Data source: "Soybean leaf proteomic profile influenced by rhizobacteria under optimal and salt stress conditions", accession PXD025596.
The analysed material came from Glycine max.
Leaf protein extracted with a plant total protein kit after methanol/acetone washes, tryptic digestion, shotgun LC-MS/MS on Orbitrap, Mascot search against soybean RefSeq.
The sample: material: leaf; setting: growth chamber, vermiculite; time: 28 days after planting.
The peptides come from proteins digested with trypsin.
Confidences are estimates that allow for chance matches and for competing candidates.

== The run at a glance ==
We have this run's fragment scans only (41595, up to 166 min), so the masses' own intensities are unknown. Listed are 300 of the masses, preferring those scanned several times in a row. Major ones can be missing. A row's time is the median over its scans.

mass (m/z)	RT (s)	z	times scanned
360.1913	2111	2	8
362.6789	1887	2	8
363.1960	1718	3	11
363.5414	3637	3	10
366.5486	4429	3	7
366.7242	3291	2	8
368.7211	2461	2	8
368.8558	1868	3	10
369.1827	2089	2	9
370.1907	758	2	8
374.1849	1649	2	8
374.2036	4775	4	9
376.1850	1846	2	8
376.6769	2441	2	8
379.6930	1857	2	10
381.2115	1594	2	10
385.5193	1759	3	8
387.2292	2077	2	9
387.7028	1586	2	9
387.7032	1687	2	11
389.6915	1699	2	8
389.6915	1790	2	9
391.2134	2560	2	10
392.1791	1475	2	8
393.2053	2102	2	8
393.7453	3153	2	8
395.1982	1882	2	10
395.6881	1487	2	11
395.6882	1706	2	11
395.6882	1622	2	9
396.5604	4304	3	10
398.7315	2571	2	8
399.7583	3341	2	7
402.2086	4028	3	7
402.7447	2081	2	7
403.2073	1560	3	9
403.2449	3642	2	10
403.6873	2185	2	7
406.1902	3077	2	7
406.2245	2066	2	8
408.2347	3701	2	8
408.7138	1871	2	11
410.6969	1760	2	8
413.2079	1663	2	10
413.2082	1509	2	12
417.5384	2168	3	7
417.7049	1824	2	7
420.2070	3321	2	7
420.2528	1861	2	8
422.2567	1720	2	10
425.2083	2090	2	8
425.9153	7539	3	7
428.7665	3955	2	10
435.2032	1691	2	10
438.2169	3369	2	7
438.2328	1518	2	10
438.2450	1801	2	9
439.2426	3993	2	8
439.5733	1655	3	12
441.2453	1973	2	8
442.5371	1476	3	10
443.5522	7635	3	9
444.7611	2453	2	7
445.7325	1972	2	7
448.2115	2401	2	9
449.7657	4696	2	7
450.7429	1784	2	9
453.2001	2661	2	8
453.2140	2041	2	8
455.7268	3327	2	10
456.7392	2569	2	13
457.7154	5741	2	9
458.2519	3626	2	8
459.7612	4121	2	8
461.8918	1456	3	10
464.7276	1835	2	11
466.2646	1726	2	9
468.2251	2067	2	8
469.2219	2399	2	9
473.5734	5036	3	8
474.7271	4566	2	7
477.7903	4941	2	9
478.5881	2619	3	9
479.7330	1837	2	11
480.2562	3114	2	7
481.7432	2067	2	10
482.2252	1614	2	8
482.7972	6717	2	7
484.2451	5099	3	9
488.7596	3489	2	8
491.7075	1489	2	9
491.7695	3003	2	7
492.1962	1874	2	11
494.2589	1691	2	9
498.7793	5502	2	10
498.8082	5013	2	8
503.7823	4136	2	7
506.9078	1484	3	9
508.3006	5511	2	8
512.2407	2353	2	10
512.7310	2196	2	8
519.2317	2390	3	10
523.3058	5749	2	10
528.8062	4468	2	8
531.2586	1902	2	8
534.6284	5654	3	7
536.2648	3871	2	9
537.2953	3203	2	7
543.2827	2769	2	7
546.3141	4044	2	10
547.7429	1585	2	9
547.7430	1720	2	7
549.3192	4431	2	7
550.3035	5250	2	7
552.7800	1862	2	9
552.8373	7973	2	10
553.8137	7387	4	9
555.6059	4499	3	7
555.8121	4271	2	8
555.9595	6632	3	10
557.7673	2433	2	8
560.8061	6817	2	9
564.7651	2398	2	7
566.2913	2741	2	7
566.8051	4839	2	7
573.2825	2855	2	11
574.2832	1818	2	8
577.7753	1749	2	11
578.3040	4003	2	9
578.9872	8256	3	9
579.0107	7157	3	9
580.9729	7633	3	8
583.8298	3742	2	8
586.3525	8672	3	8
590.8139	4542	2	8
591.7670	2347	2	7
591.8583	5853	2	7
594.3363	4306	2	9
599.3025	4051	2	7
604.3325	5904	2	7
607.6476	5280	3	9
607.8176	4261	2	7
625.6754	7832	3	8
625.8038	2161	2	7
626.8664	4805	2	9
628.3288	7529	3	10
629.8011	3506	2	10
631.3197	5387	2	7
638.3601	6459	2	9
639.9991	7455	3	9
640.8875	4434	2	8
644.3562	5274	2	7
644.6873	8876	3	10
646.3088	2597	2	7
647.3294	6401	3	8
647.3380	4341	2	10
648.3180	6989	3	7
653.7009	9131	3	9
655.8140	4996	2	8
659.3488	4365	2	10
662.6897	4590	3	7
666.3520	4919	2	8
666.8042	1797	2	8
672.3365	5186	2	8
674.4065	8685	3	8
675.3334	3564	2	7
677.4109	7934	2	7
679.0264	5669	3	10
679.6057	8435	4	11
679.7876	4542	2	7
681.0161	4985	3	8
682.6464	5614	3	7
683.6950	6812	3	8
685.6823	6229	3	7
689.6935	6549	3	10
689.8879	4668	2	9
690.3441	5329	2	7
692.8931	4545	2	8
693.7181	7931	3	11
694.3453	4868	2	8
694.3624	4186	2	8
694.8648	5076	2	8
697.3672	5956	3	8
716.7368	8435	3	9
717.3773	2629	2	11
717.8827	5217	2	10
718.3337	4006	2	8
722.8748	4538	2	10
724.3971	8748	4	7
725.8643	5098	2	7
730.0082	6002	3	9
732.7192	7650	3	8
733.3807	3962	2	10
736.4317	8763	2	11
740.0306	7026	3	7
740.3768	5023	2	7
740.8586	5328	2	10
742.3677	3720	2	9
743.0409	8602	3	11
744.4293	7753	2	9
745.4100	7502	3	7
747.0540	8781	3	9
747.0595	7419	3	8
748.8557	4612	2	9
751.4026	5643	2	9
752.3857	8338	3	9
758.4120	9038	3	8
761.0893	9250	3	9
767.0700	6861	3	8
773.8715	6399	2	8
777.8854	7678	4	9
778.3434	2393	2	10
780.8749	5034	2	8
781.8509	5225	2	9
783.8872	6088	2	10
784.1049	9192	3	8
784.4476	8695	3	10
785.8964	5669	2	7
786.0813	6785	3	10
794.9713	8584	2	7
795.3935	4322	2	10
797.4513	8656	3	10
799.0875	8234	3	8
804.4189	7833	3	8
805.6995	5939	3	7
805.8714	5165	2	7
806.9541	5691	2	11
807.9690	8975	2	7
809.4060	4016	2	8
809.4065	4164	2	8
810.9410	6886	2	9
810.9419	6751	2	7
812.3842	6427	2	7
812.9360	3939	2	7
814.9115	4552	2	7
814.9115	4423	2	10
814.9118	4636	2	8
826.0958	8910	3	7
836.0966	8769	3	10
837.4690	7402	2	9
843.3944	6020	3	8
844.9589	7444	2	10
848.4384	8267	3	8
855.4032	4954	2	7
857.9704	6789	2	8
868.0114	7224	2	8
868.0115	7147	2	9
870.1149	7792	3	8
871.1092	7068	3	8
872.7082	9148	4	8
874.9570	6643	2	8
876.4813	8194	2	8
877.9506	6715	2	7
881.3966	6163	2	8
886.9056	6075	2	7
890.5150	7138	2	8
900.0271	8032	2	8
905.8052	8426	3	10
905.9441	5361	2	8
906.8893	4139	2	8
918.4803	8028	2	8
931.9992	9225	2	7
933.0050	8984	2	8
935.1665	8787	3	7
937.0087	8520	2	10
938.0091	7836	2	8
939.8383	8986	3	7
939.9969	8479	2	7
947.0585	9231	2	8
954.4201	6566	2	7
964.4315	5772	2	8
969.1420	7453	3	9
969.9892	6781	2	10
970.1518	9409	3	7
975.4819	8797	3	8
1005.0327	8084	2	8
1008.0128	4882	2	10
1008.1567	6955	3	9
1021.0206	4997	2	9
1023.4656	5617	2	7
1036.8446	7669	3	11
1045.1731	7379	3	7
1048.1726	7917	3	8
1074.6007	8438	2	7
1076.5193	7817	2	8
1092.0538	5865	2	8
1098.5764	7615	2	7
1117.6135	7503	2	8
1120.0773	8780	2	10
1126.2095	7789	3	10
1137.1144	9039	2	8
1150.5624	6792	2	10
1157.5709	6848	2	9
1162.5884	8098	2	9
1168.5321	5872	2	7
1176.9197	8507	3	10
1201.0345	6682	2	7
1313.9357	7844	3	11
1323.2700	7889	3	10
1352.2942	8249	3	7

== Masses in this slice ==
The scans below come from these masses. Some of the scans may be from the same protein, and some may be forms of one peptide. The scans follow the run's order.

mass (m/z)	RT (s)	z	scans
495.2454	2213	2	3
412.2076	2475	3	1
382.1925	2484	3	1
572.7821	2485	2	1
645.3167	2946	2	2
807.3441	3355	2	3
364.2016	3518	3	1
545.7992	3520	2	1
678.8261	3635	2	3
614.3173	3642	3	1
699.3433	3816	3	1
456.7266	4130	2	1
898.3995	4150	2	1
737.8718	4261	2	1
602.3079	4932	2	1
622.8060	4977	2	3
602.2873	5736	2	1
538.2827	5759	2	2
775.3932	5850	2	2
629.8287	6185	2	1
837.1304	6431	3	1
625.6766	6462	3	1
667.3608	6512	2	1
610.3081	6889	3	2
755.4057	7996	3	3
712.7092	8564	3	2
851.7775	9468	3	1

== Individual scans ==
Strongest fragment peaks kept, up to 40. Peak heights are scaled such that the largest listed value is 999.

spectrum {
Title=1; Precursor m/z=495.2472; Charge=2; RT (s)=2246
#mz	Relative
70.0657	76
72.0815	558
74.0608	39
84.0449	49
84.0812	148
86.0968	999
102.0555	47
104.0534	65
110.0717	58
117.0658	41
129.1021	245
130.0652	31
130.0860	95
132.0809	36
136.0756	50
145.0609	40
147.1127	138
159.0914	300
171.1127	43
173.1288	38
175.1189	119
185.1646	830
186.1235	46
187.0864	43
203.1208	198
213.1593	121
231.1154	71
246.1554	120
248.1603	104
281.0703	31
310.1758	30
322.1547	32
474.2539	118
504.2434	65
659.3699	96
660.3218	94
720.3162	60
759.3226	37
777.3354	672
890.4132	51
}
Proposed peptide: VIGSEEEAR
Probability correct: 99%
Next best: nothing close
From: MORF/ORRM1/DAG-like MORF domain-containing protein (LOC100808288, I1M324)
Fragment ions: 72.0815 = imm V, 84.0449 = imm E-18, 86.0968 = imm L/I, 102.0555 = imm E, 117.0658 = GS-28 internal, 145.0609 = GS internal, 171.1127 = IG internal, 175.1189 = y1, 185.1646 = a2, 213.1593 = b2, 246.1554 = y2, 504.2434 = y4, 720.3162 = y6, 759.3226 = y7-18, 777.3354 = y7, 890.4132 = y8

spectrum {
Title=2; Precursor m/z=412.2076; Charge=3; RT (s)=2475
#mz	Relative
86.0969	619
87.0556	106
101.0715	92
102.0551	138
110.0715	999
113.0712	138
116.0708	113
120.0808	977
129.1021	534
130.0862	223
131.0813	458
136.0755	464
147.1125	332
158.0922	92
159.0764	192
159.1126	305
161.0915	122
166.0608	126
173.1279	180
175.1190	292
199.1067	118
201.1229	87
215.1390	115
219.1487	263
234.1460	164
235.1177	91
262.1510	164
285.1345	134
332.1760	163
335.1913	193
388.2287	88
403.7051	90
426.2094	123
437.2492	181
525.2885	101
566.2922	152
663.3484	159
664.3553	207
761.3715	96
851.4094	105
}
Proposed peptide: FVHPNDHVNR
Probability correct: 90%
Next best: nothing close
From: fumarate hydratase (LOC100819617, K7LGW1)
Fragment ions: 87.0556 = imm N, 110.0715 = imm H, 120.0808 = imm F, 158.0922 = y1-17, 175.1190 = y1, 219.1487 = a2, 388.2287 = y3, 426.2094 = y7^2+, 525.2885 = y4, 851.4094 = y7

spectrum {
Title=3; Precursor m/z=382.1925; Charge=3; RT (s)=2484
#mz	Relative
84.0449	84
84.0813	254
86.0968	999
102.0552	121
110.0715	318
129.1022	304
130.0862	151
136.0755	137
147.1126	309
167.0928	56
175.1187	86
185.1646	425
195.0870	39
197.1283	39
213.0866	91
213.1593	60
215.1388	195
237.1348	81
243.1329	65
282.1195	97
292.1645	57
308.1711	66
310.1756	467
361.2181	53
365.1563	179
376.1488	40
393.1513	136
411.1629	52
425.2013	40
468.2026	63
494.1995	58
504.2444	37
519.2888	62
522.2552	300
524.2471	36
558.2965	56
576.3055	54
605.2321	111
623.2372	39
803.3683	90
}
Proposed peptide: VLESGHPDYK
Probability correct: 99%
Next best: nothing close
From: Enoyl reductase (ER) domain-containing protein (LOC100811802, A0A0R0KSS1)
Fragment ions: 84.0449 = imm E-18, 84.0813 = imm K-17, 86.0968 = imm L/I, 102.0552 = imm E, 110.0715 = imm H, 129.1022 = y1-18, 130.0862 = y1-17, 136.0755 = imm Y, 147.1126 = y1, 167.0928 = GH-28 internal, 185.1646 = a2, 195.0870 = GH internal, 213.0866 = PD internal, 213.1593 = b2, 215.1388 = LE-28 internal, 243.1329 = LE internal, 282.1195 = SGH internal, 292.1645 = y2-18, 310.1756 = y2, 376.1488 = PDY internal, 411.1629 = ESGH internal, 425.2013 = y3, 504.2444 = y4-18, 522.2552 = y4, 803.3683 = y7

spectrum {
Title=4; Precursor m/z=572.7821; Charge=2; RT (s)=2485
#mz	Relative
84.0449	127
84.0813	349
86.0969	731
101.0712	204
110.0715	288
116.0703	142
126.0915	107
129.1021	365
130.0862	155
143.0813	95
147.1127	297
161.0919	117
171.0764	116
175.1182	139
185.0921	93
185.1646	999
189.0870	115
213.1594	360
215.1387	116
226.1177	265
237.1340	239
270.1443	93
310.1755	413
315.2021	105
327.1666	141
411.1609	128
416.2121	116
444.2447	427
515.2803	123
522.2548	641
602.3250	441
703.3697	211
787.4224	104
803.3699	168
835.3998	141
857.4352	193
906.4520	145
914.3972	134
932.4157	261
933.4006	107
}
Same neutral mass as scan 3, in a different charge state and at about the same time. Recurring here: scan 3's b2, y1, y2, y4 and y7.
Proposed peptide: VLESGHPDYK
Probability correct: 90%
Next best: nothing close
From: Enoyl reductase (ER) domain-containing protein (LOC100811802, A0A0R0KSS1)
Fragment ions: 84.0449 = imm E-18, 84.0813 = imm K-17, 86.0969 = imm L/I, 110.0715 = imm H, 129.1021 = y1-18, 130.0862 = y1-17, 147.1127 = y1, 185.1646 = a2, 213.1594 = b2, 310.1755 = y2, 411.1609 = ESGH internal, 522.2548 = y4, 803.3699 = y7, 835.3998 = b8, 914.3972 = y8-18, 932.4157 = y8

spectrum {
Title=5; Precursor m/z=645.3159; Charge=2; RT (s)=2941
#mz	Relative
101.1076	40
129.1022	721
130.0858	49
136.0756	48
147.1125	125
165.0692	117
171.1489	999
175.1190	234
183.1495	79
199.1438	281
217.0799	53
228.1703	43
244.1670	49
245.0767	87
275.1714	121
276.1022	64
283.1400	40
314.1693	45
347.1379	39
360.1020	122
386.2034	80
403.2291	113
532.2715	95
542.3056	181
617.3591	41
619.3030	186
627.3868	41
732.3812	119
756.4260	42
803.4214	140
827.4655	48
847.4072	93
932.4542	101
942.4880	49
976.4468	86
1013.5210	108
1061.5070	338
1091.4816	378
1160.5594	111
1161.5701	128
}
Proposed peptide: VVDEDLSEQGAK
Probability correct: 99%
Next best: nothing close
From: NADPH--cytochrome P450 reductase (LOC100781568, I1K9R6)
Fragment ions: 101.1076 = imm K, 129.1022 = y1-18, 130.0858 = y1-17, 147.1125 = y1, 171.1489 = a2, 199.1438 = b2, 217.0799 = SE internal, 245.0767 = DE internal, 275.1714 = y3, 314.1693 = b3, 360.1020 = DED internal, 386.2034 = y4-17, 403.2291 = y4, 532.2715 = y5, 619.3030 = y6, 732.3812 = y7, 847.4072 = y8, 976.4468 = y9, 1091.4816 = y10

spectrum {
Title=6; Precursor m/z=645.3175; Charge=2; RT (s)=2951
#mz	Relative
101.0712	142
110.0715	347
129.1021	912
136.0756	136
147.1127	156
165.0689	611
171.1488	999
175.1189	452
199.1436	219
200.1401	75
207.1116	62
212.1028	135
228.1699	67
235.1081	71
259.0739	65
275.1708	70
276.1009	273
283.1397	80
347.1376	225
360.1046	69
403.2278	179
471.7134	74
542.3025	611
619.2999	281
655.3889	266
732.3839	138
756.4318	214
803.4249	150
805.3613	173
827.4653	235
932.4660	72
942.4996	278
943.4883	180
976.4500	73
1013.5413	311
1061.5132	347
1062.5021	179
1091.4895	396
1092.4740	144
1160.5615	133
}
Same precursor as scan 5 and at about the same time. Shared peaks include that scan's b2, y1, y3, y4, y6, y7, y9 and y10.
Proposed peptide: VVDEDLSEQGAK
Probability correct: 99%
Next best: nothing close
From: NADPH--cytochrome P450 reductase (LOC100781568, I1K9R6)
Fragment ions: 101.0712 = imm Q, 129.1021 = y1-18, 147.1127 = y1, 171.1488 = a2, 199.1436 = b2, 200.1401 = y2-18, 275.1708 = y3, 360.1046 = DED internal, 403.2278 = y4, 619.2999 = y6, 732.3839 = y7, 976.4500 = y9, 1091.4895 = y10
Likely co-fragmented peptide: M[+15.9949]QADATLPAAQR/2 at m/z 644.82, with 175.1189 = y1, 276.1009 = b2, 347.1376 = b3, 542.3025 = y5, 655.3889 = y6, 756.4318 = y7, 827.4653 = y8, 942.4996 = y9

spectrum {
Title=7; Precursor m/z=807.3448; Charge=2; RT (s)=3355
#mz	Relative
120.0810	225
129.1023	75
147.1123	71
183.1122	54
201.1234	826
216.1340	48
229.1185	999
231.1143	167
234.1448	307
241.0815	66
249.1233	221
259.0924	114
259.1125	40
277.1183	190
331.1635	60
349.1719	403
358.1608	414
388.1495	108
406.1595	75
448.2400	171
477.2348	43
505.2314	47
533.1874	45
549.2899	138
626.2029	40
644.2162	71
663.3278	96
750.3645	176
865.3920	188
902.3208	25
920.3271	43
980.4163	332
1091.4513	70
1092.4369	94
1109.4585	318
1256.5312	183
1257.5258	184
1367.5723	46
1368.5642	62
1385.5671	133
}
Proposed peptide: VEEFEDDSNTVDSK
Probability correct: 99%
Next best: nothing close
From: PGR5-like protein 1A, chloroplastic (LOC100810598, I1K0F7)
Fragment ions: 120.0810 = imm F, 129.1023 = y1-18, 147.1123 = y1, 201.1234 = a2, 216.1340 = y2-18, 229.1185 = b2, 234.1448 = y2, 241.0815 = EE-18 internal, 249.1233 = EF-28 internal, 259.0924 = EE internal, 277.1183 = EF internal, 331.1635 = y3-18, 349.1719 = y3, 358.1608 = b3, 388.1495 = EEF-18 internal, 406.1595 = EEF internal, 448.2400 = y4, 477.2348 = a4, 505.2314 = b4, 549.2899 = y5, 663.3278 = y6, 750.3645 = y7, 865.3920 = y8, 980.4163 = y9, 1091.4513 = y10-18, 1092.4369 = y10-17, 1109.4585 = y10, 1256.5312 = y11, 1257.5258 = y11 iso1, 1367.5723 = y12-18, 1368.5642 = y12-18 iso1, 1385.5671 = y12

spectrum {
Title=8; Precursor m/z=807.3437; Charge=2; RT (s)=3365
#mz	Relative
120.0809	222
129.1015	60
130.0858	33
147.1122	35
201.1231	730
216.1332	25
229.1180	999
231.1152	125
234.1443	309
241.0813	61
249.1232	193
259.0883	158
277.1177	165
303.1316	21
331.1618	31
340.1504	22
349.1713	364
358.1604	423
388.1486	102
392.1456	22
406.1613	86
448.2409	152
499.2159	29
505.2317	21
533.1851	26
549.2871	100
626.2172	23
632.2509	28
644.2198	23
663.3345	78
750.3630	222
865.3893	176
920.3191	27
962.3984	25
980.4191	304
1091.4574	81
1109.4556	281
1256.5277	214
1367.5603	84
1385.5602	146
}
The same precursor as scan 7 and at about the same time. The peaks in common include scan 7's y5, y6, y7, y8, y9, y10, y11 and y12.
Proposed peptide: VEEFEDDSNTVDSK
Probability correct: 99%
Next best: nothing close
From: PGR5-like protein 1A, chloroplastic (LOC100810598, I1K0F7)
Fragment ions: 120.0809 = imm F, 129.1015 = y1-18, 130.0858 = y1-17, 147.1122 = y1, 201.1231 = a2, 216.1332 = y2-18, 229.1180 = b2, 234.1443 = y2, 249.1232 = EF-28 internal, 277.1177 = EF internal, 303.1316 = SNT internal, 331.1618 = y3-18, 340.1504 = b3-18, 349.1713 = y3, 358.1604 = b3, 388.1486 = EEF-18 internal, 392.1456 = FED internal, 406.1613 = EEF internal, 448.2409 = y4, 505.2317 = b4, 549.2871 = y5, 663.3345 = y6, 750.3630 = y7, 865.3893 = y8, 962.3984 = y9-18, 980.4191 = y9, 1091.4574 = y10-18, 1109.4556 = y10, 1256.5277 = y11, 1367.5603 = y12-18, 1385.5602 = y12

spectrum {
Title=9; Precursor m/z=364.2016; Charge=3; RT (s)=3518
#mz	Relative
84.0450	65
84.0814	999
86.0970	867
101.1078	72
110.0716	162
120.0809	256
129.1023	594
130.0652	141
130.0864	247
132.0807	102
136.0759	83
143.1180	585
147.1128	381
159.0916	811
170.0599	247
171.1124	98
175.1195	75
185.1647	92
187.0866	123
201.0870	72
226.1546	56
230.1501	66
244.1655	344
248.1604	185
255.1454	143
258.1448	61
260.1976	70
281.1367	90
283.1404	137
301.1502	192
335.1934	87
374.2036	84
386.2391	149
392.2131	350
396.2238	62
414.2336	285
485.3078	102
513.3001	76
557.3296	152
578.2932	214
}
Proposed peptide: KGDLVWGSTK
Probability correct: 99%
Next best: nothing close
From: Enoyl reductase (ER) domain-containing protein (LOC100811802, A0A0R0KSS1)
Fragment ions: 84.0814 = imm K-17, 86.0970 = imm L/I, 101.1078 = a1, 129.1023 = y1-18, 130.0864 = y1-17, 147.1128 = y1, 230.1501 = y2-18, 248.1604 = y2, 281.1367 = y5-17^2+, 283.1404 = b3-18, 301.1502 = b3, 335.1934 = y3, 374.2036 = y4-18, 386.2391 = a4, 392.2131 = y4, 396.2238 = b4-18, 414.2336 = b4, 485.3078 = a5, 513.3001 = b5, 578.2932 = y5

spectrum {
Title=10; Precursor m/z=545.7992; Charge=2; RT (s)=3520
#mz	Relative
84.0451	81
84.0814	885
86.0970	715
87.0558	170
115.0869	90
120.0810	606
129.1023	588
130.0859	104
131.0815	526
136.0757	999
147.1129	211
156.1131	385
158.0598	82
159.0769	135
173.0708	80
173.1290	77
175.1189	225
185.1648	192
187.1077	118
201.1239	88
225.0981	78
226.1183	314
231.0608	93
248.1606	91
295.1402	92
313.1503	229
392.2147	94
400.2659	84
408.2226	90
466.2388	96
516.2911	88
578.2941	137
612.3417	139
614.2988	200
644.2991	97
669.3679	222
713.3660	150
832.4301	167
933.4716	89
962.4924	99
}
Same neutral mass as scan 9, in a different charge state and at about the same time. Recurring here: that scan's y1, y2, y4 and y5.
Proposed peptide: KGDLVWGSTK
Probability correct: 99%
Next best: nothing close
From: Enoyl reductase (ER) domain-containing protein (LOC100811802, A0A0R0KSS1)
Fragment ions: 84.0814 = imm K-17, 86.0970 = imm L/I, 129.1023 = y1-18, 130.0859 = y1-17, 147.1129 = y1, 248.1606 = y2, 392.2147 = y4, 578.2941 = y5, 962.4924 = y9

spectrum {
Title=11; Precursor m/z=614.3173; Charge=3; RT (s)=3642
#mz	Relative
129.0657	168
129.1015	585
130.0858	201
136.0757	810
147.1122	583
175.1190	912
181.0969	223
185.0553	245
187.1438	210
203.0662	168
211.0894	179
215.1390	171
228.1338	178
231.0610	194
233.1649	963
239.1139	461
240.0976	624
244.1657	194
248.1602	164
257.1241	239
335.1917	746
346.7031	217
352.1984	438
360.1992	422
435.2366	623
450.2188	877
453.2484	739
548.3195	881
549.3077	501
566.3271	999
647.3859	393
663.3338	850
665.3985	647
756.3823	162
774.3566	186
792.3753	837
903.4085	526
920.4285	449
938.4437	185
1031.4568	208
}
Proposed peptide: TLHTIVQQQENVDSTK
Probability correct: 99%
Next best: nothing close
From: NADPH--cytochrome P450 reductase (LOC100781568, I1K9R6)
Fragment ions: 129.1015 = y1-18, 130.0858 = y1-17, 147.1122 = y1, 185.0553 = DS-18 internal, 187.1438 = a2, 203.0662 = DS internal, 215.1390 = b2, 228.1338 = VQ internal, 239.1139 = HT internal, 248.1602 = y2, 257.1241 = QQ internal, 335.1917 = y3, 352.1984 = b3, 435.2366 = b4-18, 450.2188 = y4, 453.2484 = b4, 548.3195 = b5-18, 566.3271 = b5, 647.3859 = b6-18, 663.3338 = y6, 665.3985 = b6, 774.3566 = y7-18, 792.3753 = y7, 903.4085 = y8-17, 920.4285 = y8, 1031.4568 = y9-17

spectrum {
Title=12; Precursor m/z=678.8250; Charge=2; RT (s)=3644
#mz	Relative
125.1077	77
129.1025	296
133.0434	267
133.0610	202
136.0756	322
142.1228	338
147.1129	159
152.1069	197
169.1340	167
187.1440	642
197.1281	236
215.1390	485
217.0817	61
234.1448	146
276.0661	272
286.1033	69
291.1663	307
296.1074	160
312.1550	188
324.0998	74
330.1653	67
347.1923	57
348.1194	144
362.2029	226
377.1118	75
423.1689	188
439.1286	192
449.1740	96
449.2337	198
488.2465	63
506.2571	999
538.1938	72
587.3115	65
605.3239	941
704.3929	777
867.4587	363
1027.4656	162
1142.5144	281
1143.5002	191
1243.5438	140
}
Proposed peptide: LTDC[+57.0215]YVVGSAGSK
Probability correct: 99%
Next best: nothing close
From: Enoyl reductase (ER) domain-containing protein (LOC100811802, A0A0R0KSS1)
Fragment ions: 129.1025 = y1-18, 133.0434 = imm C(cam), 136.0756 = imm Y, 147.1129 = y1, 187.1440 = a2, 197.1281 = b2-18, 215.1390 = b2, 217.0817 = TD internal, 234.1448 = y2, 276.0661 = DC[+57.0215] internal, 291.1663 = y3, 296.1074 = C[+57.0215]Y-28 internal, 312.1550 = b3-18, 324.0998 = C[+57.0215]Y internal, 330.1653 = b3, 362.2029 = y4, 377.1118 = TDC[+57.0215] internal, 423.1689 = C[+57.0215]YV internal, 439.1286 = DC[+57.0215]Y internal, 449.2337 = y5, 488.2465 = y6-18, 506.2571 = y6, 538.1938 = DC[+57.0215]YV internal, 587.3115 = y7-18, 605.3239 = y7, 704.3929 = y8, 867.4587 = y9, 1142.5144 = y11

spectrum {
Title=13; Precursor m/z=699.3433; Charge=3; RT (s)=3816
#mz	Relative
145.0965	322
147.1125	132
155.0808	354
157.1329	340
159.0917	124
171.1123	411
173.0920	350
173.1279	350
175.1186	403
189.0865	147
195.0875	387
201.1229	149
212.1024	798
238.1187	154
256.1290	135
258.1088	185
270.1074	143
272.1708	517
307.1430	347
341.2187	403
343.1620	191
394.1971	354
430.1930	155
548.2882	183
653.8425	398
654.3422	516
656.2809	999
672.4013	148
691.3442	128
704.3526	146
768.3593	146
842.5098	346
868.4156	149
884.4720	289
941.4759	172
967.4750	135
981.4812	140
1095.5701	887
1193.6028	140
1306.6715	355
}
Proposed peptide: ATTSSLNDPNPNWSNRPPK
Probability correct: 90%
Next best: nothing close
From: MORF/ORRM1/DAG-like MORF domain-containing protein (LOC100808288, I1M324)
Fragment ions: 145.0965 = a2, 147.1125 = y1, 155.0808 = b2-18, 159.0917 = imm W, 171.1123 = y3^2+, 173.0920 = b2, 173.1279 = SL-28 internal, 189.0865 = TS internal, 201.1229 = SL internal, 212.1024 = PN internal, 256.1290 = b3-18, 341.2187 = y3, 343.1620 = b4-18, 430.1930 = b5-18, 548.2882 = y9^2+, 653.8425 = y11^2+, 654.3422 = y11^2+ iso1, 884.4720 = y7, 981.4812 = y8-17, 1095.5701 = y9, 1306.6715 = y11

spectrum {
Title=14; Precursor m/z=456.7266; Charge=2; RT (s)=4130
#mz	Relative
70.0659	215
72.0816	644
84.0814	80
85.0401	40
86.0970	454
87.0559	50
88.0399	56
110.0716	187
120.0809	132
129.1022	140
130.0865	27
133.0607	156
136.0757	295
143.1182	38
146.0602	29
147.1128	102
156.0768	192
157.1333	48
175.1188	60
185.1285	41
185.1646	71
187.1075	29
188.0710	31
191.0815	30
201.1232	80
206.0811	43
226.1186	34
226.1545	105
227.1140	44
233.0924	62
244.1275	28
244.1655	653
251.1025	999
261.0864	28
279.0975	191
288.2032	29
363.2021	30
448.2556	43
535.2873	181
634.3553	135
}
Proposed peptide: DYVSGFPK
Probability correct: 99%
Next best: nothing close
From: Enoyl reductase (ER) domain-containing protein (LOC100811802, A0A0R0KSS1)
Fragment ions: 70.0659 = imm P, 72.0816 = imm V, 84.0814 = imm K-17, 88.0399 = a1, 120.0809 = imm F, 129.1022 = y1-18, 130.0865 = y1-17, 136.0757 = imm Y, 147.1128 = y1, 187.1075 = VS internal, 226.1186 = VSG-18 internal, 226.1545 = y2-18, 244.1275 = VSG internal, 244.1655 = y2, 251.1025 = a2, 261.0864 = b2-18, 279.0975 = b2, 448.2556 = y4, 535.2873 = y5, 634.3553 = y6

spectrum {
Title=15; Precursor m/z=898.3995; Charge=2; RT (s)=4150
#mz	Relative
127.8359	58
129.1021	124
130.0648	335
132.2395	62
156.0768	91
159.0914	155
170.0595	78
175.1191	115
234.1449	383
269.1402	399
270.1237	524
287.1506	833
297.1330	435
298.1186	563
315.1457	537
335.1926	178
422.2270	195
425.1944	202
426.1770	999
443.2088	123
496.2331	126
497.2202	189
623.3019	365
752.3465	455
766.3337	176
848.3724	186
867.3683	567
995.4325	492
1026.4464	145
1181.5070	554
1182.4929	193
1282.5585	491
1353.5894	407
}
Proposed peptide: QWQATWQDENSSTSK
Probability correct: 99%
Next best: nothing close
From: Lil3 protein (LOC100789538, I1K0W3)
Fragment ions: 129.1021 = y1-18, 159.0914 = imm W, 234.1449 = y2, 287.1506 = a2, 297.1330 = b2-18, 298.1186 = b2-17, 315.1457 = b2, 335.1926 = y3, 422.2270 = y4, 425.1944 = b3-18, 426.1770 = b3-17, 443.2088 = b3, 496.2331 = b4-18, 497.2202 = b4-17, 623.3019 = y6, 752.3465 = y7, 867.3683 = y8, 995.4325 = y9, 1026.4464 = b8-18, 1181.5070 = y10, 1282.5585 = y11, 1353.5894 = y12

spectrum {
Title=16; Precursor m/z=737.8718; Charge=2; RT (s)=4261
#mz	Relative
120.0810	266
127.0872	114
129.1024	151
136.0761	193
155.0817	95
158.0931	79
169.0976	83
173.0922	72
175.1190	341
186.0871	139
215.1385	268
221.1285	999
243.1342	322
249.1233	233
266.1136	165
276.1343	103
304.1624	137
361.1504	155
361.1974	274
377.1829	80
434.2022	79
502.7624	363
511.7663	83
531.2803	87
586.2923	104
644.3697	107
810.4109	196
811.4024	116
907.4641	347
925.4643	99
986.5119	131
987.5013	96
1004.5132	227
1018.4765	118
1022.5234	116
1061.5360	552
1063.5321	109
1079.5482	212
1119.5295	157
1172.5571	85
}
Proposed peptide: LEITTEQEDQIR
Probability correct: 90%
Next best: nothing close
From: Cystinosin homolog (LOC100795576, I1MLQ6)
Fragment ions: 158.0931 = y1-17, 175.1190 = y1, 215.1385 = a2, 243.1342 = b2, 1018.4765 = y8, 1119.5295 = y9

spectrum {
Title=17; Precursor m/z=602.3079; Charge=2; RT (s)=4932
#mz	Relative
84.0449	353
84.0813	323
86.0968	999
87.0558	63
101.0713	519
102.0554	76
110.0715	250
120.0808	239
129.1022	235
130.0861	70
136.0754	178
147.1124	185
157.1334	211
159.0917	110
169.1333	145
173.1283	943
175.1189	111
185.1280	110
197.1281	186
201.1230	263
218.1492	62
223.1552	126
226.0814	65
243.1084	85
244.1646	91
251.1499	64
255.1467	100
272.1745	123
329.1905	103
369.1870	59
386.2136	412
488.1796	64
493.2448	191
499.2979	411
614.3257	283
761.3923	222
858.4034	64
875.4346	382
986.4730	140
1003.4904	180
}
Proposed peptide: SLQNFDIGGPR
Probability correct: 99%
Next best: nothing close
From: fumarate hydratase (LOC100819617, K7LGW1)
Fragment ions: 84.0449 = imm Q-17, 86.0968 = imm L/I, 87.0558 = imm N, 101.0713 = imm Q, 120.0808 = imm F, 173.1283 = a2, 175.1189 = y1, 201.1230 = b2, 243.1084 = QN internal, 255.1467 = y2-17, 272.1745 = y2, 329.1905 = y3, 369.1870 = y4-17, 386.2136 = y4, 493.2448 = y9-18^2+, 499.2979 = y5, 614.3257 = y6, 761.3923 = y7, 858.4034 = b8-17, 986.4730 = y9-17, 1003.4904 = y9

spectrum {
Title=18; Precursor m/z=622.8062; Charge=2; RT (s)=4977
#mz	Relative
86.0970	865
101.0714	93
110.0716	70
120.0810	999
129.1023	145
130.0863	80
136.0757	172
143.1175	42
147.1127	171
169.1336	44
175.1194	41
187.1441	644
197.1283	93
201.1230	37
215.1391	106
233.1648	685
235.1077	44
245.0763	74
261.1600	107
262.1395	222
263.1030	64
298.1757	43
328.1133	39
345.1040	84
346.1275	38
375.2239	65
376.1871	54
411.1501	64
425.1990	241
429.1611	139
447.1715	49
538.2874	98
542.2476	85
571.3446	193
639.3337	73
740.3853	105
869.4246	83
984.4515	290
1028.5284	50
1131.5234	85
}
Proposed peptide: LFDETTLYDK
Probability correct: 99%
Next best: nothing close
From: Lil3 protein (LOC100789538, I1K0W3)
Fragment ions: 86.0970 = imm L/I, 120.0810 = imm F, 129.1023 = y1-18, 130.0863 = y1-17, 136.0757 = imm Y, 147.1127 = y1, 187.1441 = TL-28 internal, 197.1283 = TL-18 internal, 215.1391 = TL internal, 233.1648 = a2, 235.1077 = FD-28 internal, 245.0763 = DE internal, 261.1600 = b2, 262.1395 = y2, 263.1030 = FD internal, 376.1871 = b3, 425.1990 = y3, 447.1715 = DETT internal, 538.2874 = y4, 639.3337 = y5, 740.3853 = y6, 869.4246 = y7, 984.4515 = y8, 1131.5234 = y9

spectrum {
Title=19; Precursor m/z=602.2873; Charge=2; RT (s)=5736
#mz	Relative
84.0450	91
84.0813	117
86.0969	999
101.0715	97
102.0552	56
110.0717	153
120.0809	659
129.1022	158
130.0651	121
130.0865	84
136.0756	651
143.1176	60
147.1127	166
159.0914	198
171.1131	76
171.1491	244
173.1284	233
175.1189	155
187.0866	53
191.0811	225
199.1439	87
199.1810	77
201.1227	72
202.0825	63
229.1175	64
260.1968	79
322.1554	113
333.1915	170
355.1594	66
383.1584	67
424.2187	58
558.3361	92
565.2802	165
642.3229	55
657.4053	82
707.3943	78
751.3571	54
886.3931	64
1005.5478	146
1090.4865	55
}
Proposed peptide: LGFDEAFNYK
Probability correct: 99%
Next best: nothing close
From: Enoyl reductase (ER) domain-containing protein (LOC100811802, A0A0R0KSS1)
Fragment ions: 84.0450 = imm E-18, 84.0813 = imm K-17, 86.0969 = imm L/I, 102.0552 = imm E, 120.0809 = imm F, 129.1022 = y1-18, 130.0865 = y1-17, 136.0756 = imm Y, 143.1176 = a2, 147.1127 = y1, 171.1131 = b2, 424.2187 = y3, 642.3229 = y5, 886.3931 = y7, 1090.4865 = y9

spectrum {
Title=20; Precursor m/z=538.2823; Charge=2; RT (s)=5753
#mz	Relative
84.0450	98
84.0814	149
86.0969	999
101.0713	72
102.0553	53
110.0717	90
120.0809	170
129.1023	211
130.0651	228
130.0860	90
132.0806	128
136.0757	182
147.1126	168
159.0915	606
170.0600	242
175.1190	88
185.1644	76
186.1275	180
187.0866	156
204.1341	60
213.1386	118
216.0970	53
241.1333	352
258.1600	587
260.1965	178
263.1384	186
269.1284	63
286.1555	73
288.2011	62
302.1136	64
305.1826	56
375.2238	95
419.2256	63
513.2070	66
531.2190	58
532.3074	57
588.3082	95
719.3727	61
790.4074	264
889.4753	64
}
Proposed peptide: WVAGTWDLK
Probability correct: 99%
Next best: nothing close
From: Lil3 protein (LOC100789538, I1K0W3)
Fragment ions: 84.0814 = imm K-17, 86.0969 = imm L/I, 129.1023 = y1-18, 130.0860 = y1-17, 147.1126 = y1, 159.0915 = imm W, 258.1600 = a2, 260.1965 = y2, 286.1555 = b2, 302.1136 = WD internal, 375.2238 = y3, 719.3727 = y6, 790.4074 = y7, 889.4753 = y8

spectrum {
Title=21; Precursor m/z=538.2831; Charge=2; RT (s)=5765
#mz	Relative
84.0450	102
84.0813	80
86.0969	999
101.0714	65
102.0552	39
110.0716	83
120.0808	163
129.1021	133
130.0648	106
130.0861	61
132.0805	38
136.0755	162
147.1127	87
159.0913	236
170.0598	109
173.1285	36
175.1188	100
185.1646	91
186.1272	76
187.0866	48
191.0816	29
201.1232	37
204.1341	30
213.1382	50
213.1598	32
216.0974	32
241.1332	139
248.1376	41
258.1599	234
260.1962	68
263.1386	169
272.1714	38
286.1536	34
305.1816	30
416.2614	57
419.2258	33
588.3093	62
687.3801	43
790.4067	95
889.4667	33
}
Same precursor as scan 20 and at about the same time. Recurring here: that scan's b2, y1, y2, y7 and y8.
Proposed peptide: WVAGTWDLK
Probability correct: 98%
Next best: nothing close
From: Lil3 protein (LOC100789538, I1K0W3)
Fragment ions: 84.0813 = imm K-17, 86.0969 = imm L/I, 129.1021 = y1-18, 130.0861 = y1-17, 147.1127 = y1, 159.0913 = imm W, 258.1599 = a2, 260.1962 = y2, 286.1536 = b2, 790.4067 = y7, 889.4667 = y8

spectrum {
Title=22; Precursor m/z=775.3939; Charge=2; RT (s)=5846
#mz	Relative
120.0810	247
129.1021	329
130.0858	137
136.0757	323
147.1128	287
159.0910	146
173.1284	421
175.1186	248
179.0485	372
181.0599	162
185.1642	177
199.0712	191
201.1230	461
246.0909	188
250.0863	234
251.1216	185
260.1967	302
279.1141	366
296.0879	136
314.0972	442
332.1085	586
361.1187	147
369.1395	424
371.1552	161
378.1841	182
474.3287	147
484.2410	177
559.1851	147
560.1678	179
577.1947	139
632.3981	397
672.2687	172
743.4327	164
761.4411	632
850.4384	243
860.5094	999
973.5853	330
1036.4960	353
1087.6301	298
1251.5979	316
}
Proposed peptide: ESDMNIVEGTTILK
Probability correct: 99%
Next best: nothing close
From: Enoyl reductase (ER) domain-containing protein (LOC100811802, A0A0R0KSS1)
Fragment ions: 129.1021 = y1-18, 130.0858 = y1-17, 147.1128 = y1, 199.0712 = b2-18, 246.0909 = MN internal, 260.1967 = y2, 314.0972 = b3-18, 332.1085 = b3, 361.1187 = DMN internal, 474.3287 = y4, 559.1851 = b5-18, 560.1678 = b5-17, 577.1947 = b5, 632.3981 = y6, 672.2687 = b6-18, 743.4327 = y7-18, 761.4411 = y7, 860.5094 = y8, 973.5853 = y9, 1087.6301 = y10

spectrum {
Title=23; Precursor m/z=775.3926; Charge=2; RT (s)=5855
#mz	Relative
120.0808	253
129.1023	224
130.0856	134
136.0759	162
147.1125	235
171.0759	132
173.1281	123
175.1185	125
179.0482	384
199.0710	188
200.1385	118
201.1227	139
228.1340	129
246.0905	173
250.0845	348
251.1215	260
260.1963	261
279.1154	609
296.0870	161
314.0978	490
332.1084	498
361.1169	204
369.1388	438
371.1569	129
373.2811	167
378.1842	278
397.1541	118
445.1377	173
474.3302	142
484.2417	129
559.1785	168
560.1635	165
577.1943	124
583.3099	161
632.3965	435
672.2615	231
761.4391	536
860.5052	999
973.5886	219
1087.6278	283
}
The same precursor as scan 22 and at about the same time. Shared peaks include that scan's y1, y2, y4, y6, y7, y8, y9 and y10.
Proposed peptide: ESDMNIVEGTTILK
Probability correct: 99%
Next best: nothing close
From: Enoyl reductase (ER) domain-containing protein (LOC100811802, A0A0R0KSS1)
Fragment ions: 129.1023 = y1-18, 130.0856 = y1-17, 147.1125 = y1, 199.0710 = b2-18, 200.1385 = NI-28 internal, 228.1340 = NI internal, 246.0905 = MN internal, 260.1963 = y2, 314.0978 = b3-18, 332.1084 = b3, 361.1169 = DMN internal, 373.2811 = y3, 445.1377 = b4-18, 474.3302 = y4, 559.1785 = b5-18, 560.1635 = b5-17, 577.1943 = b5, 632.3965 = y6, 672.2615 = b6-18, 761.4391 = y7, 860.5052 = y8, 973.5886 = y9, 1087.6278 = y10

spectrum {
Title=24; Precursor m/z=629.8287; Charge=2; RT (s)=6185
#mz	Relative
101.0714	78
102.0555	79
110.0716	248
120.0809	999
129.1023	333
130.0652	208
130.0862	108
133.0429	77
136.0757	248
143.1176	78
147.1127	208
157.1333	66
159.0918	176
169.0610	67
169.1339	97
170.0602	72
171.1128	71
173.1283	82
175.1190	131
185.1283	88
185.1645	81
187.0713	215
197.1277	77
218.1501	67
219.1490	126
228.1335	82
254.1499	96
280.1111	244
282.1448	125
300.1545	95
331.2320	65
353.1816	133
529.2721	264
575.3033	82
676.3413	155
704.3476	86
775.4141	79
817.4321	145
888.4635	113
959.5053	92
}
Proposed peptide: EGLAALEEDLAK
Probability correct: 99%
Next best: nothing close
From: serine--tRNA ligase (LOC100809150, I1JVB5)
Fragment ions: 102.0555 = a1, 129.1023 = y1-18, 130.0862 = y1-17, 147.1127 = y1, 169.0610 = b2-18, 187.0713 = b2, 218.1501 = y2, 282.1448 = b3-18, 300.1545 = b3, 331.2320 = y3, 353.1816 = b4-18, 575.3033 = y5, 704.3476 = y6, 817.4321 = y7, 888.4635 = y8, 959.5053 = y9

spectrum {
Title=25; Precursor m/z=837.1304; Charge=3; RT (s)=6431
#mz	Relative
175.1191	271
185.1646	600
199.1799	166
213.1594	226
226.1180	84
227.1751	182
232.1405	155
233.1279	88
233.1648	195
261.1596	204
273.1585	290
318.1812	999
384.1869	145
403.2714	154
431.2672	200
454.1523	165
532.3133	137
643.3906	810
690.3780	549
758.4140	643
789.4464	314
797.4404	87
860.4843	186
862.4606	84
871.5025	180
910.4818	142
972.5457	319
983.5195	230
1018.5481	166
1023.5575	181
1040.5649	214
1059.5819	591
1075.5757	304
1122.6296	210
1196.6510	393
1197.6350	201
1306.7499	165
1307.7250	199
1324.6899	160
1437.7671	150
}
Proposed peptide: VIGTLPHLYQLAQGGTAVGTGLNTK
Probability correct: 90%
Next best: nothing close
From: fumarate hydratase (LOC100819617, K7LGW1)
Fragment ions: 185.1646 = a2, 213.1594 = b2, 532.3133 = y5, 690.3780 = y7, 758.4140 = y16^2+, 789.4464 = y8, 860.4843 = y9, 1018.5481 = y11, 1075.5757 = y12, 1122.6296 = b10, 1196.6510 = y24-18^2+, 1306.7499 = b12

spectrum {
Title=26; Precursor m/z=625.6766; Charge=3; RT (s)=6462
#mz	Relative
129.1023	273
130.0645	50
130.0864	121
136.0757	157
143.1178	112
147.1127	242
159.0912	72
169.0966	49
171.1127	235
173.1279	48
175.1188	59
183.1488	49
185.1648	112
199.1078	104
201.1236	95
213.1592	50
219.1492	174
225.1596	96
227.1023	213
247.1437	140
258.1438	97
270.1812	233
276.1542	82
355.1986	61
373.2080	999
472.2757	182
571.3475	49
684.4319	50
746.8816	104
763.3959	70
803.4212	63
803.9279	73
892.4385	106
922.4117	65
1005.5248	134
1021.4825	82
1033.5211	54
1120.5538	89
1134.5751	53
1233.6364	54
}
Proposed peptide: LGVLSSEDFDKLVVPEK
Probability correct: 99%
Next best: nothing close
From: fumarate hydratase (LOC100819617, K7LGW1)
Fragment ions: 129.1023 = y1-18, 130.0864 = y1-17, 143.1178 = a2, 147.1127 = y1, 171.1127 = b2, 173.1279 = LS-28 internal, 185.1648 = VL-28 internal, 199.1078 = PE-28 internal, 201.1236 = LS internal, 213.1592 = VL internal, 227.1023 = PE internal, 258.1438 = y2-18, 270.1812 = b3, 276.1542 = y2, 355.1986 = y3-18, 373.2080 = y3, 472.2757 = y4, 571.3475 = y5, 684.4319 = y6, 746.8816 = y13^2+, 803.4212 = y14^2+, 803.9279 = y14^2+ iso1

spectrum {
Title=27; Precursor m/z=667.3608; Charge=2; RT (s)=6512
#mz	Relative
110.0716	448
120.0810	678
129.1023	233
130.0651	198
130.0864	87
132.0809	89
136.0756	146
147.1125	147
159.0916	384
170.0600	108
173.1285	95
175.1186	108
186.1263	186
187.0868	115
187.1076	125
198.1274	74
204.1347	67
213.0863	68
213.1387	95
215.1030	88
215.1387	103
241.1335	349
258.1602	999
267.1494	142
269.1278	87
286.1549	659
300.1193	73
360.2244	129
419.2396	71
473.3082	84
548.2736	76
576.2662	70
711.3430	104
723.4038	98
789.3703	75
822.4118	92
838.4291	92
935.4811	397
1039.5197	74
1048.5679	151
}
Proposed peptide: WVLPDSYLNVK
Probability correct: 99%
Next best: nothing close
From: MORF/ORRM1/DAG-like MORF domain-containing protein (LOC100808288, I1M324)
Fragment ions: 129.1023 = y1-18, 130.0864 = y1-17, 136.0756 = imm Y, 147.1125 = y1, 159.0916 = imm W, 213.0863 = PD internal, 258.1602 = a2, 286.1549 = b2, 300.1193 = PDS internal, 360.2244 = y3, 473.3082 = y4, 576.2662 = PDSYL internal, 723.4038 = y6, 838.4291 = y7, 935.4811 = y8, 1048.5679 = y9

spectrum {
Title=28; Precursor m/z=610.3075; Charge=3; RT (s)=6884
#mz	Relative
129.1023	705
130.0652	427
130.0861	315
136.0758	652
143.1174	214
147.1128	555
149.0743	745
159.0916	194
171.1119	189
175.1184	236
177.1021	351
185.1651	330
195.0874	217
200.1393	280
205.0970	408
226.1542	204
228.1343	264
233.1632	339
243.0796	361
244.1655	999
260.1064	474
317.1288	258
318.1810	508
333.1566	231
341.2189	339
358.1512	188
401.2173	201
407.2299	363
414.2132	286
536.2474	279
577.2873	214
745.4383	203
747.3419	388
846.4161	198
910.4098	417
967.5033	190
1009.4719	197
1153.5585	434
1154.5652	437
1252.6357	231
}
Proposed peptide: MQGFIVGEFYHLYPK
Probability correct: 99%
Next best: nothing close
From: Enoyl reductase (ER) domain-containing protein (LOC100811802, A0A0R0KSS1)
Fragment ions: 129.1023 = y1-18, 130.0861 = y1-17, 136.0758 = imm Y, 147.1128 = y1, 226.1542 = y2-18, 243.0796 = b2-17, 244.1655 = y2, 260.1064 = b2, 317.1288 = b3, 318.1810 = GFI internal, 333.1566 = QGF internal, 407.2299 = y3, 414.2132 = YHL internal, 967.5033 = y7, 1009.4719 = b9, 1153.5585 = y9, 1154.5652 = y9 iso1, 1252.6357 = y10

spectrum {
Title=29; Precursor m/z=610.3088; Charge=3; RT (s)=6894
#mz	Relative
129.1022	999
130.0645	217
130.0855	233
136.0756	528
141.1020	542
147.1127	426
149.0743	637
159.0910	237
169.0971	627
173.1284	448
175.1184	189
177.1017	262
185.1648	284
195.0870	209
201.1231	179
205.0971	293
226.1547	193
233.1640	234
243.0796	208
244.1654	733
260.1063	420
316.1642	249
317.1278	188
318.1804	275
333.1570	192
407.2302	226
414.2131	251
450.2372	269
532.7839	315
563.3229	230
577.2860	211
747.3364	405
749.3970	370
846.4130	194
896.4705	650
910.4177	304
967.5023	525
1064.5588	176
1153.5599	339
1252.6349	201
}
Same precursor as scan 28 and at about the same time. The peaks in common include that scan's b2, b3, y1, y2, y3, y7, y9 and y10.
Proposed peptide: MQGFIVGEFYHLYPK
Probability correct: 99%
Next best: nothing close
From: Enoyl reductase (ER) domain-containing protein (LOC100811802, A0A0R0KSS1)
Fragment ions: 129.1022 = y1-18, 130.0855 = y1-17, 136.0756 = imm Y, 147.1127 = y1, 226.1547 = y2-18, 243.0796 = b2-17, 244.1654 = y2, 260.1063 = b2, 317.1278 = b3, 318.1804 = GFI internal, 333.1570 = QGF internal, 407.2302 = y3, 414.2131 = YHL internal, 577.2860 = b5, 967.5023 = y7, 1153.5599 = y9, 1252.6349 = y10
Likely co-fragmented peptide: GVPAFWLTAMK/2 at m/z 610.83, with 450.2372 = y4, 563.3229 = y5, 749.3970 = y6, 896.4705 = y7, 1064.5588 = y9

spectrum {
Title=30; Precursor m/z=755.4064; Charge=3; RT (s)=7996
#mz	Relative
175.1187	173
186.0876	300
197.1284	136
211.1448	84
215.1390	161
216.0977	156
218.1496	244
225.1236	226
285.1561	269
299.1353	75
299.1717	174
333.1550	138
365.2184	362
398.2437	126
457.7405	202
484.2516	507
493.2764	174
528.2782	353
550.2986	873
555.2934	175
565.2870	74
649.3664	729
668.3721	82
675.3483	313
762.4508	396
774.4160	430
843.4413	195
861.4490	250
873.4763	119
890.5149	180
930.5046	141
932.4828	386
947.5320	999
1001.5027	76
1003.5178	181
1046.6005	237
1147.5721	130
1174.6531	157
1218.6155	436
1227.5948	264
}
Proposed peptide: KGENVFVSAASGAVGQLVGQFAK
Probability correct: 99%
Next best: nothing close
From: Enoyl reductase (ER) domain-containing protein (LOC100811802, A0A0R0KSS1)
Fragment ions: 186.0876 = GQ internal, 216.0977 = ASG internal, 218.1496 = y2, 285.1561 = VGQ internal, 299.1717 = GQL internal, 333.1550 = GQF internal, 365.2184 = y3, 457.7405 = b9-18^2+, 493.2764 = y4, 528.2782 = b5, 550.2986 = y5, 565.2870 = b12-18^2+, 649.3664 = y6, 675.3483 = b6, 762.4508 = y7, 774.4160 = b7, 843.4413 = b8-18, 861.4490 = b8, 873.4763 = y8-17, 890.5149 = y8, 930.5046 = y9-17, 932.4828 = b9, 947.5320 = y9, 1003.5178 = b10, 1046.6005 = y10, 1147.5721 = b12, 1174.6531 = y12, 1218.6155 = b13

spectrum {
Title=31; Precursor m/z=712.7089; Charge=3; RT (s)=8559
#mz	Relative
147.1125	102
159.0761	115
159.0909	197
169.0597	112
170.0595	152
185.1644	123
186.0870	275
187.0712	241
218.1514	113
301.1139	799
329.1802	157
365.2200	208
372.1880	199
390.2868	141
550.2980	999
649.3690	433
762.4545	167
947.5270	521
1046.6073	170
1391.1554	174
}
Relative to scan 30, this peptide measures about 128.09 Da lighter. Recurring here: scan 30's y2, y3, y5, y6, y7, y9 and y10.
Proposed peptide: GENVFVSAASGAVGQLVGQFAK
Probability correct: 90%
Next best: nothing close
From: Enoyl reductase (ER) domain-containing protein (LOC100811802, A0A0R0KSS1)
Fragment ions: 147.1125 = y1, 159.0761 = a2, 169.0597 = b2-18, 186.0870 = GQ internal, 187.0712 = b2, 218.1514 = y2, 301.1139 = b3, 329.1802 = VSAA internal, 365.2200 = y3, 550.2980 = y5, 649.3690 = y6, 762.4545 = y7, 947.5270 = y9, 1046.6073 = y10

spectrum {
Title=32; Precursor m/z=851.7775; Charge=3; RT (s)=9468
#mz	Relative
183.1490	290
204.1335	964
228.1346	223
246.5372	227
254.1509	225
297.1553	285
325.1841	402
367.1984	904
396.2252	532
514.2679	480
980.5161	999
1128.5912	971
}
Proposed peptide: APQVPITC[+57.0215]IMGTGVGTLETLFYGK
Probability correct: 90%
Next best: nothing close
From: Lecithin-cholesterol acyltransferase-like 1 (LOC100804027, I1K884)
Fragment ions: 204.1335 = y2, 228.1346 = QV internal, 297.1553 = b3, 325.1841 = PQV internal, 367.1984 = y3, 396.2252 = b4, 514.2679 = y4, 980.5161 = b9, 1128.5912 = y10

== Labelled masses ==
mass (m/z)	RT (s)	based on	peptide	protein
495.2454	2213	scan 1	VIGSEEEAR	MORF/ORRM1/DAG-like MORF domain-containing protein (I1M324)
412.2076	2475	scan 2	FVHPNDHVNR	fumarate hydratase (K7LGW1)
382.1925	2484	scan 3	VLESGHPDYK	Enoyl reductase (ER) domain-containing protein (A0A0R0KSS1)
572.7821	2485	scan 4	VLESGHPDYK	Enoyl reductase (ER) domain-containing protein (A0A0R0KSS1)
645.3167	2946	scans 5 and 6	VVDEDLSEQGAK	NADPH--cytochrome P450 reductase (I1K9R6)
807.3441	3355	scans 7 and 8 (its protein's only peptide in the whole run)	VEEFEDDSNTVDSK	PGR5-like protein 1A, chloroplastic (I1K0F7) (rests on one peptide)
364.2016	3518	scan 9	KGDLVWGSTK	Enoyl reductase (ER) domain-containing protein (A0A0R0KSS1)
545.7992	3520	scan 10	KGDLVWGSTK	Enoyl reductase (ER) domain-containing protein (A0A0R0KSS1)
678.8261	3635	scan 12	LTDC[+57.0215]YVVGSAGSK	Enoyl reductase (ER) domain-containing protein (A0A0R0KSS1)
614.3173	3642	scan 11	TLHTIVQQQENVDSTK	NADPH--cytochrome P450 reductase (I1K9R6)
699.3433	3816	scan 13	ATTSSLNDPNPNWSNRPPK	MORF/ORRM1/DAG-like MORF domain-containing protein (I1M324)
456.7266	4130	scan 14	DYVSGFPK	Enoyl reductase (ER) domain-containing protein (A0A0R0KSS1)
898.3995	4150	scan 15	QWQATWQDENSSTSK	Lil3 protein (I1K0W3)
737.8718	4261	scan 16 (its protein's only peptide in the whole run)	LEITTEQEDQIR	Cystinosin homolog (I1MLQ6) (rests on one peptide)
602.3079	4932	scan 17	SLQNFDIGGPR	fumarate hydratase (K7LGW1)
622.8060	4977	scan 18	LFDETTLYDK	Lil3 protein (I1K0W3)
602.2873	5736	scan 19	LGFDEAFNYK	Enoyl reductase (ER) domain-containing protein (A0A0R0KSS1)
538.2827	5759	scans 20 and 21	WVAGTWDLK	Lil3 protein (I1K0W3)
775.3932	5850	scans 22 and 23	ESDMNIVEGTTILK	Enoyl reductase (ER) domain-containing protein (A0A0R0KSS1)
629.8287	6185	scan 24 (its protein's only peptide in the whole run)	EGLAALEEDLAK	serine--tRNA ligase (I1JVB5) (rests on one peptide)
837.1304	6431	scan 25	VIGTLPHLYQLAQGGTAVGTGLNTK	fumarate hydratase (K7LGW1)
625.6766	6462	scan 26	LGVLSSEDFDKLVVPEK	fumarate hydratase (K7LGW1)
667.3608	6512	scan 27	WVLPDSYLNVK	MORF/ORRM1/DAG-like MORF domain-containing protein (I1M324)
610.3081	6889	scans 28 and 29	MQGFIVGEFYHLYPK	Enoyl reductase (ER) domain-containing protein (A0A0R0KSS1)
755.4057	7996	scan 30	KGENVFVSAASGAVGQLVGQFAK	Enoyl reductase (ER) domain-containing protein (A0A0R0KSS1)
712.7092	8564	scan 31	GENVFVSAASGAVGQLVGQFAK	Enoyl reductase (ER) domain-containing protein (A0A0R0KSS1)
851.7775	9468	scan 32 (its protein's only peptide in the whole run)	APQVPITC[+57.0215]IMGTGVGTLETLFYGK	Lecithin-cholesterol acyltransferase-like 1 (I1K884) (rests on one peptide)

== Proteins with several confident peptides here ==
- Scans 1, 13 and 27: 3 peptides of MORF/ORRM1/DAG-like MORF domain-containing protein (LOC100808288, I1M324). These scans cover residues 66-84, 124-132 and 166-176 of its 401 residues.
- Scans 2, 17, 25 and 26: 4 peptides of fumarate hydratase (LOC100819617, K7LGW1). These scans cover residues 123-133, 221-230, 309-333 and 536-552 of its 558 residues.
- Scans 3, 4, 9, 10, 12, 14, 19, 22, 23, 28, 29, 30 and 31: 9 peptides of Enoyl reductase (ER) domain-containing protein (LOC100811802, A0A0R0KSS1). These scans cover residues 13-34, 85-104, 153-188, 198-207 and 279-293 of its 343 residues.
- Scans 5, 6 and 11: 2 peptides of NADPH--cytochrome P450 reductase (LOC100781568, I1K9R6). These scans cover residues 196-207 and 657-672 of its 691 residues.
- Scans 15, 18, 20 and 21: 3 peptides of Lil3 protein (LOC100789538, I1K0W3). These scans cover residues 111-119 and 238-262 of its 264 residues.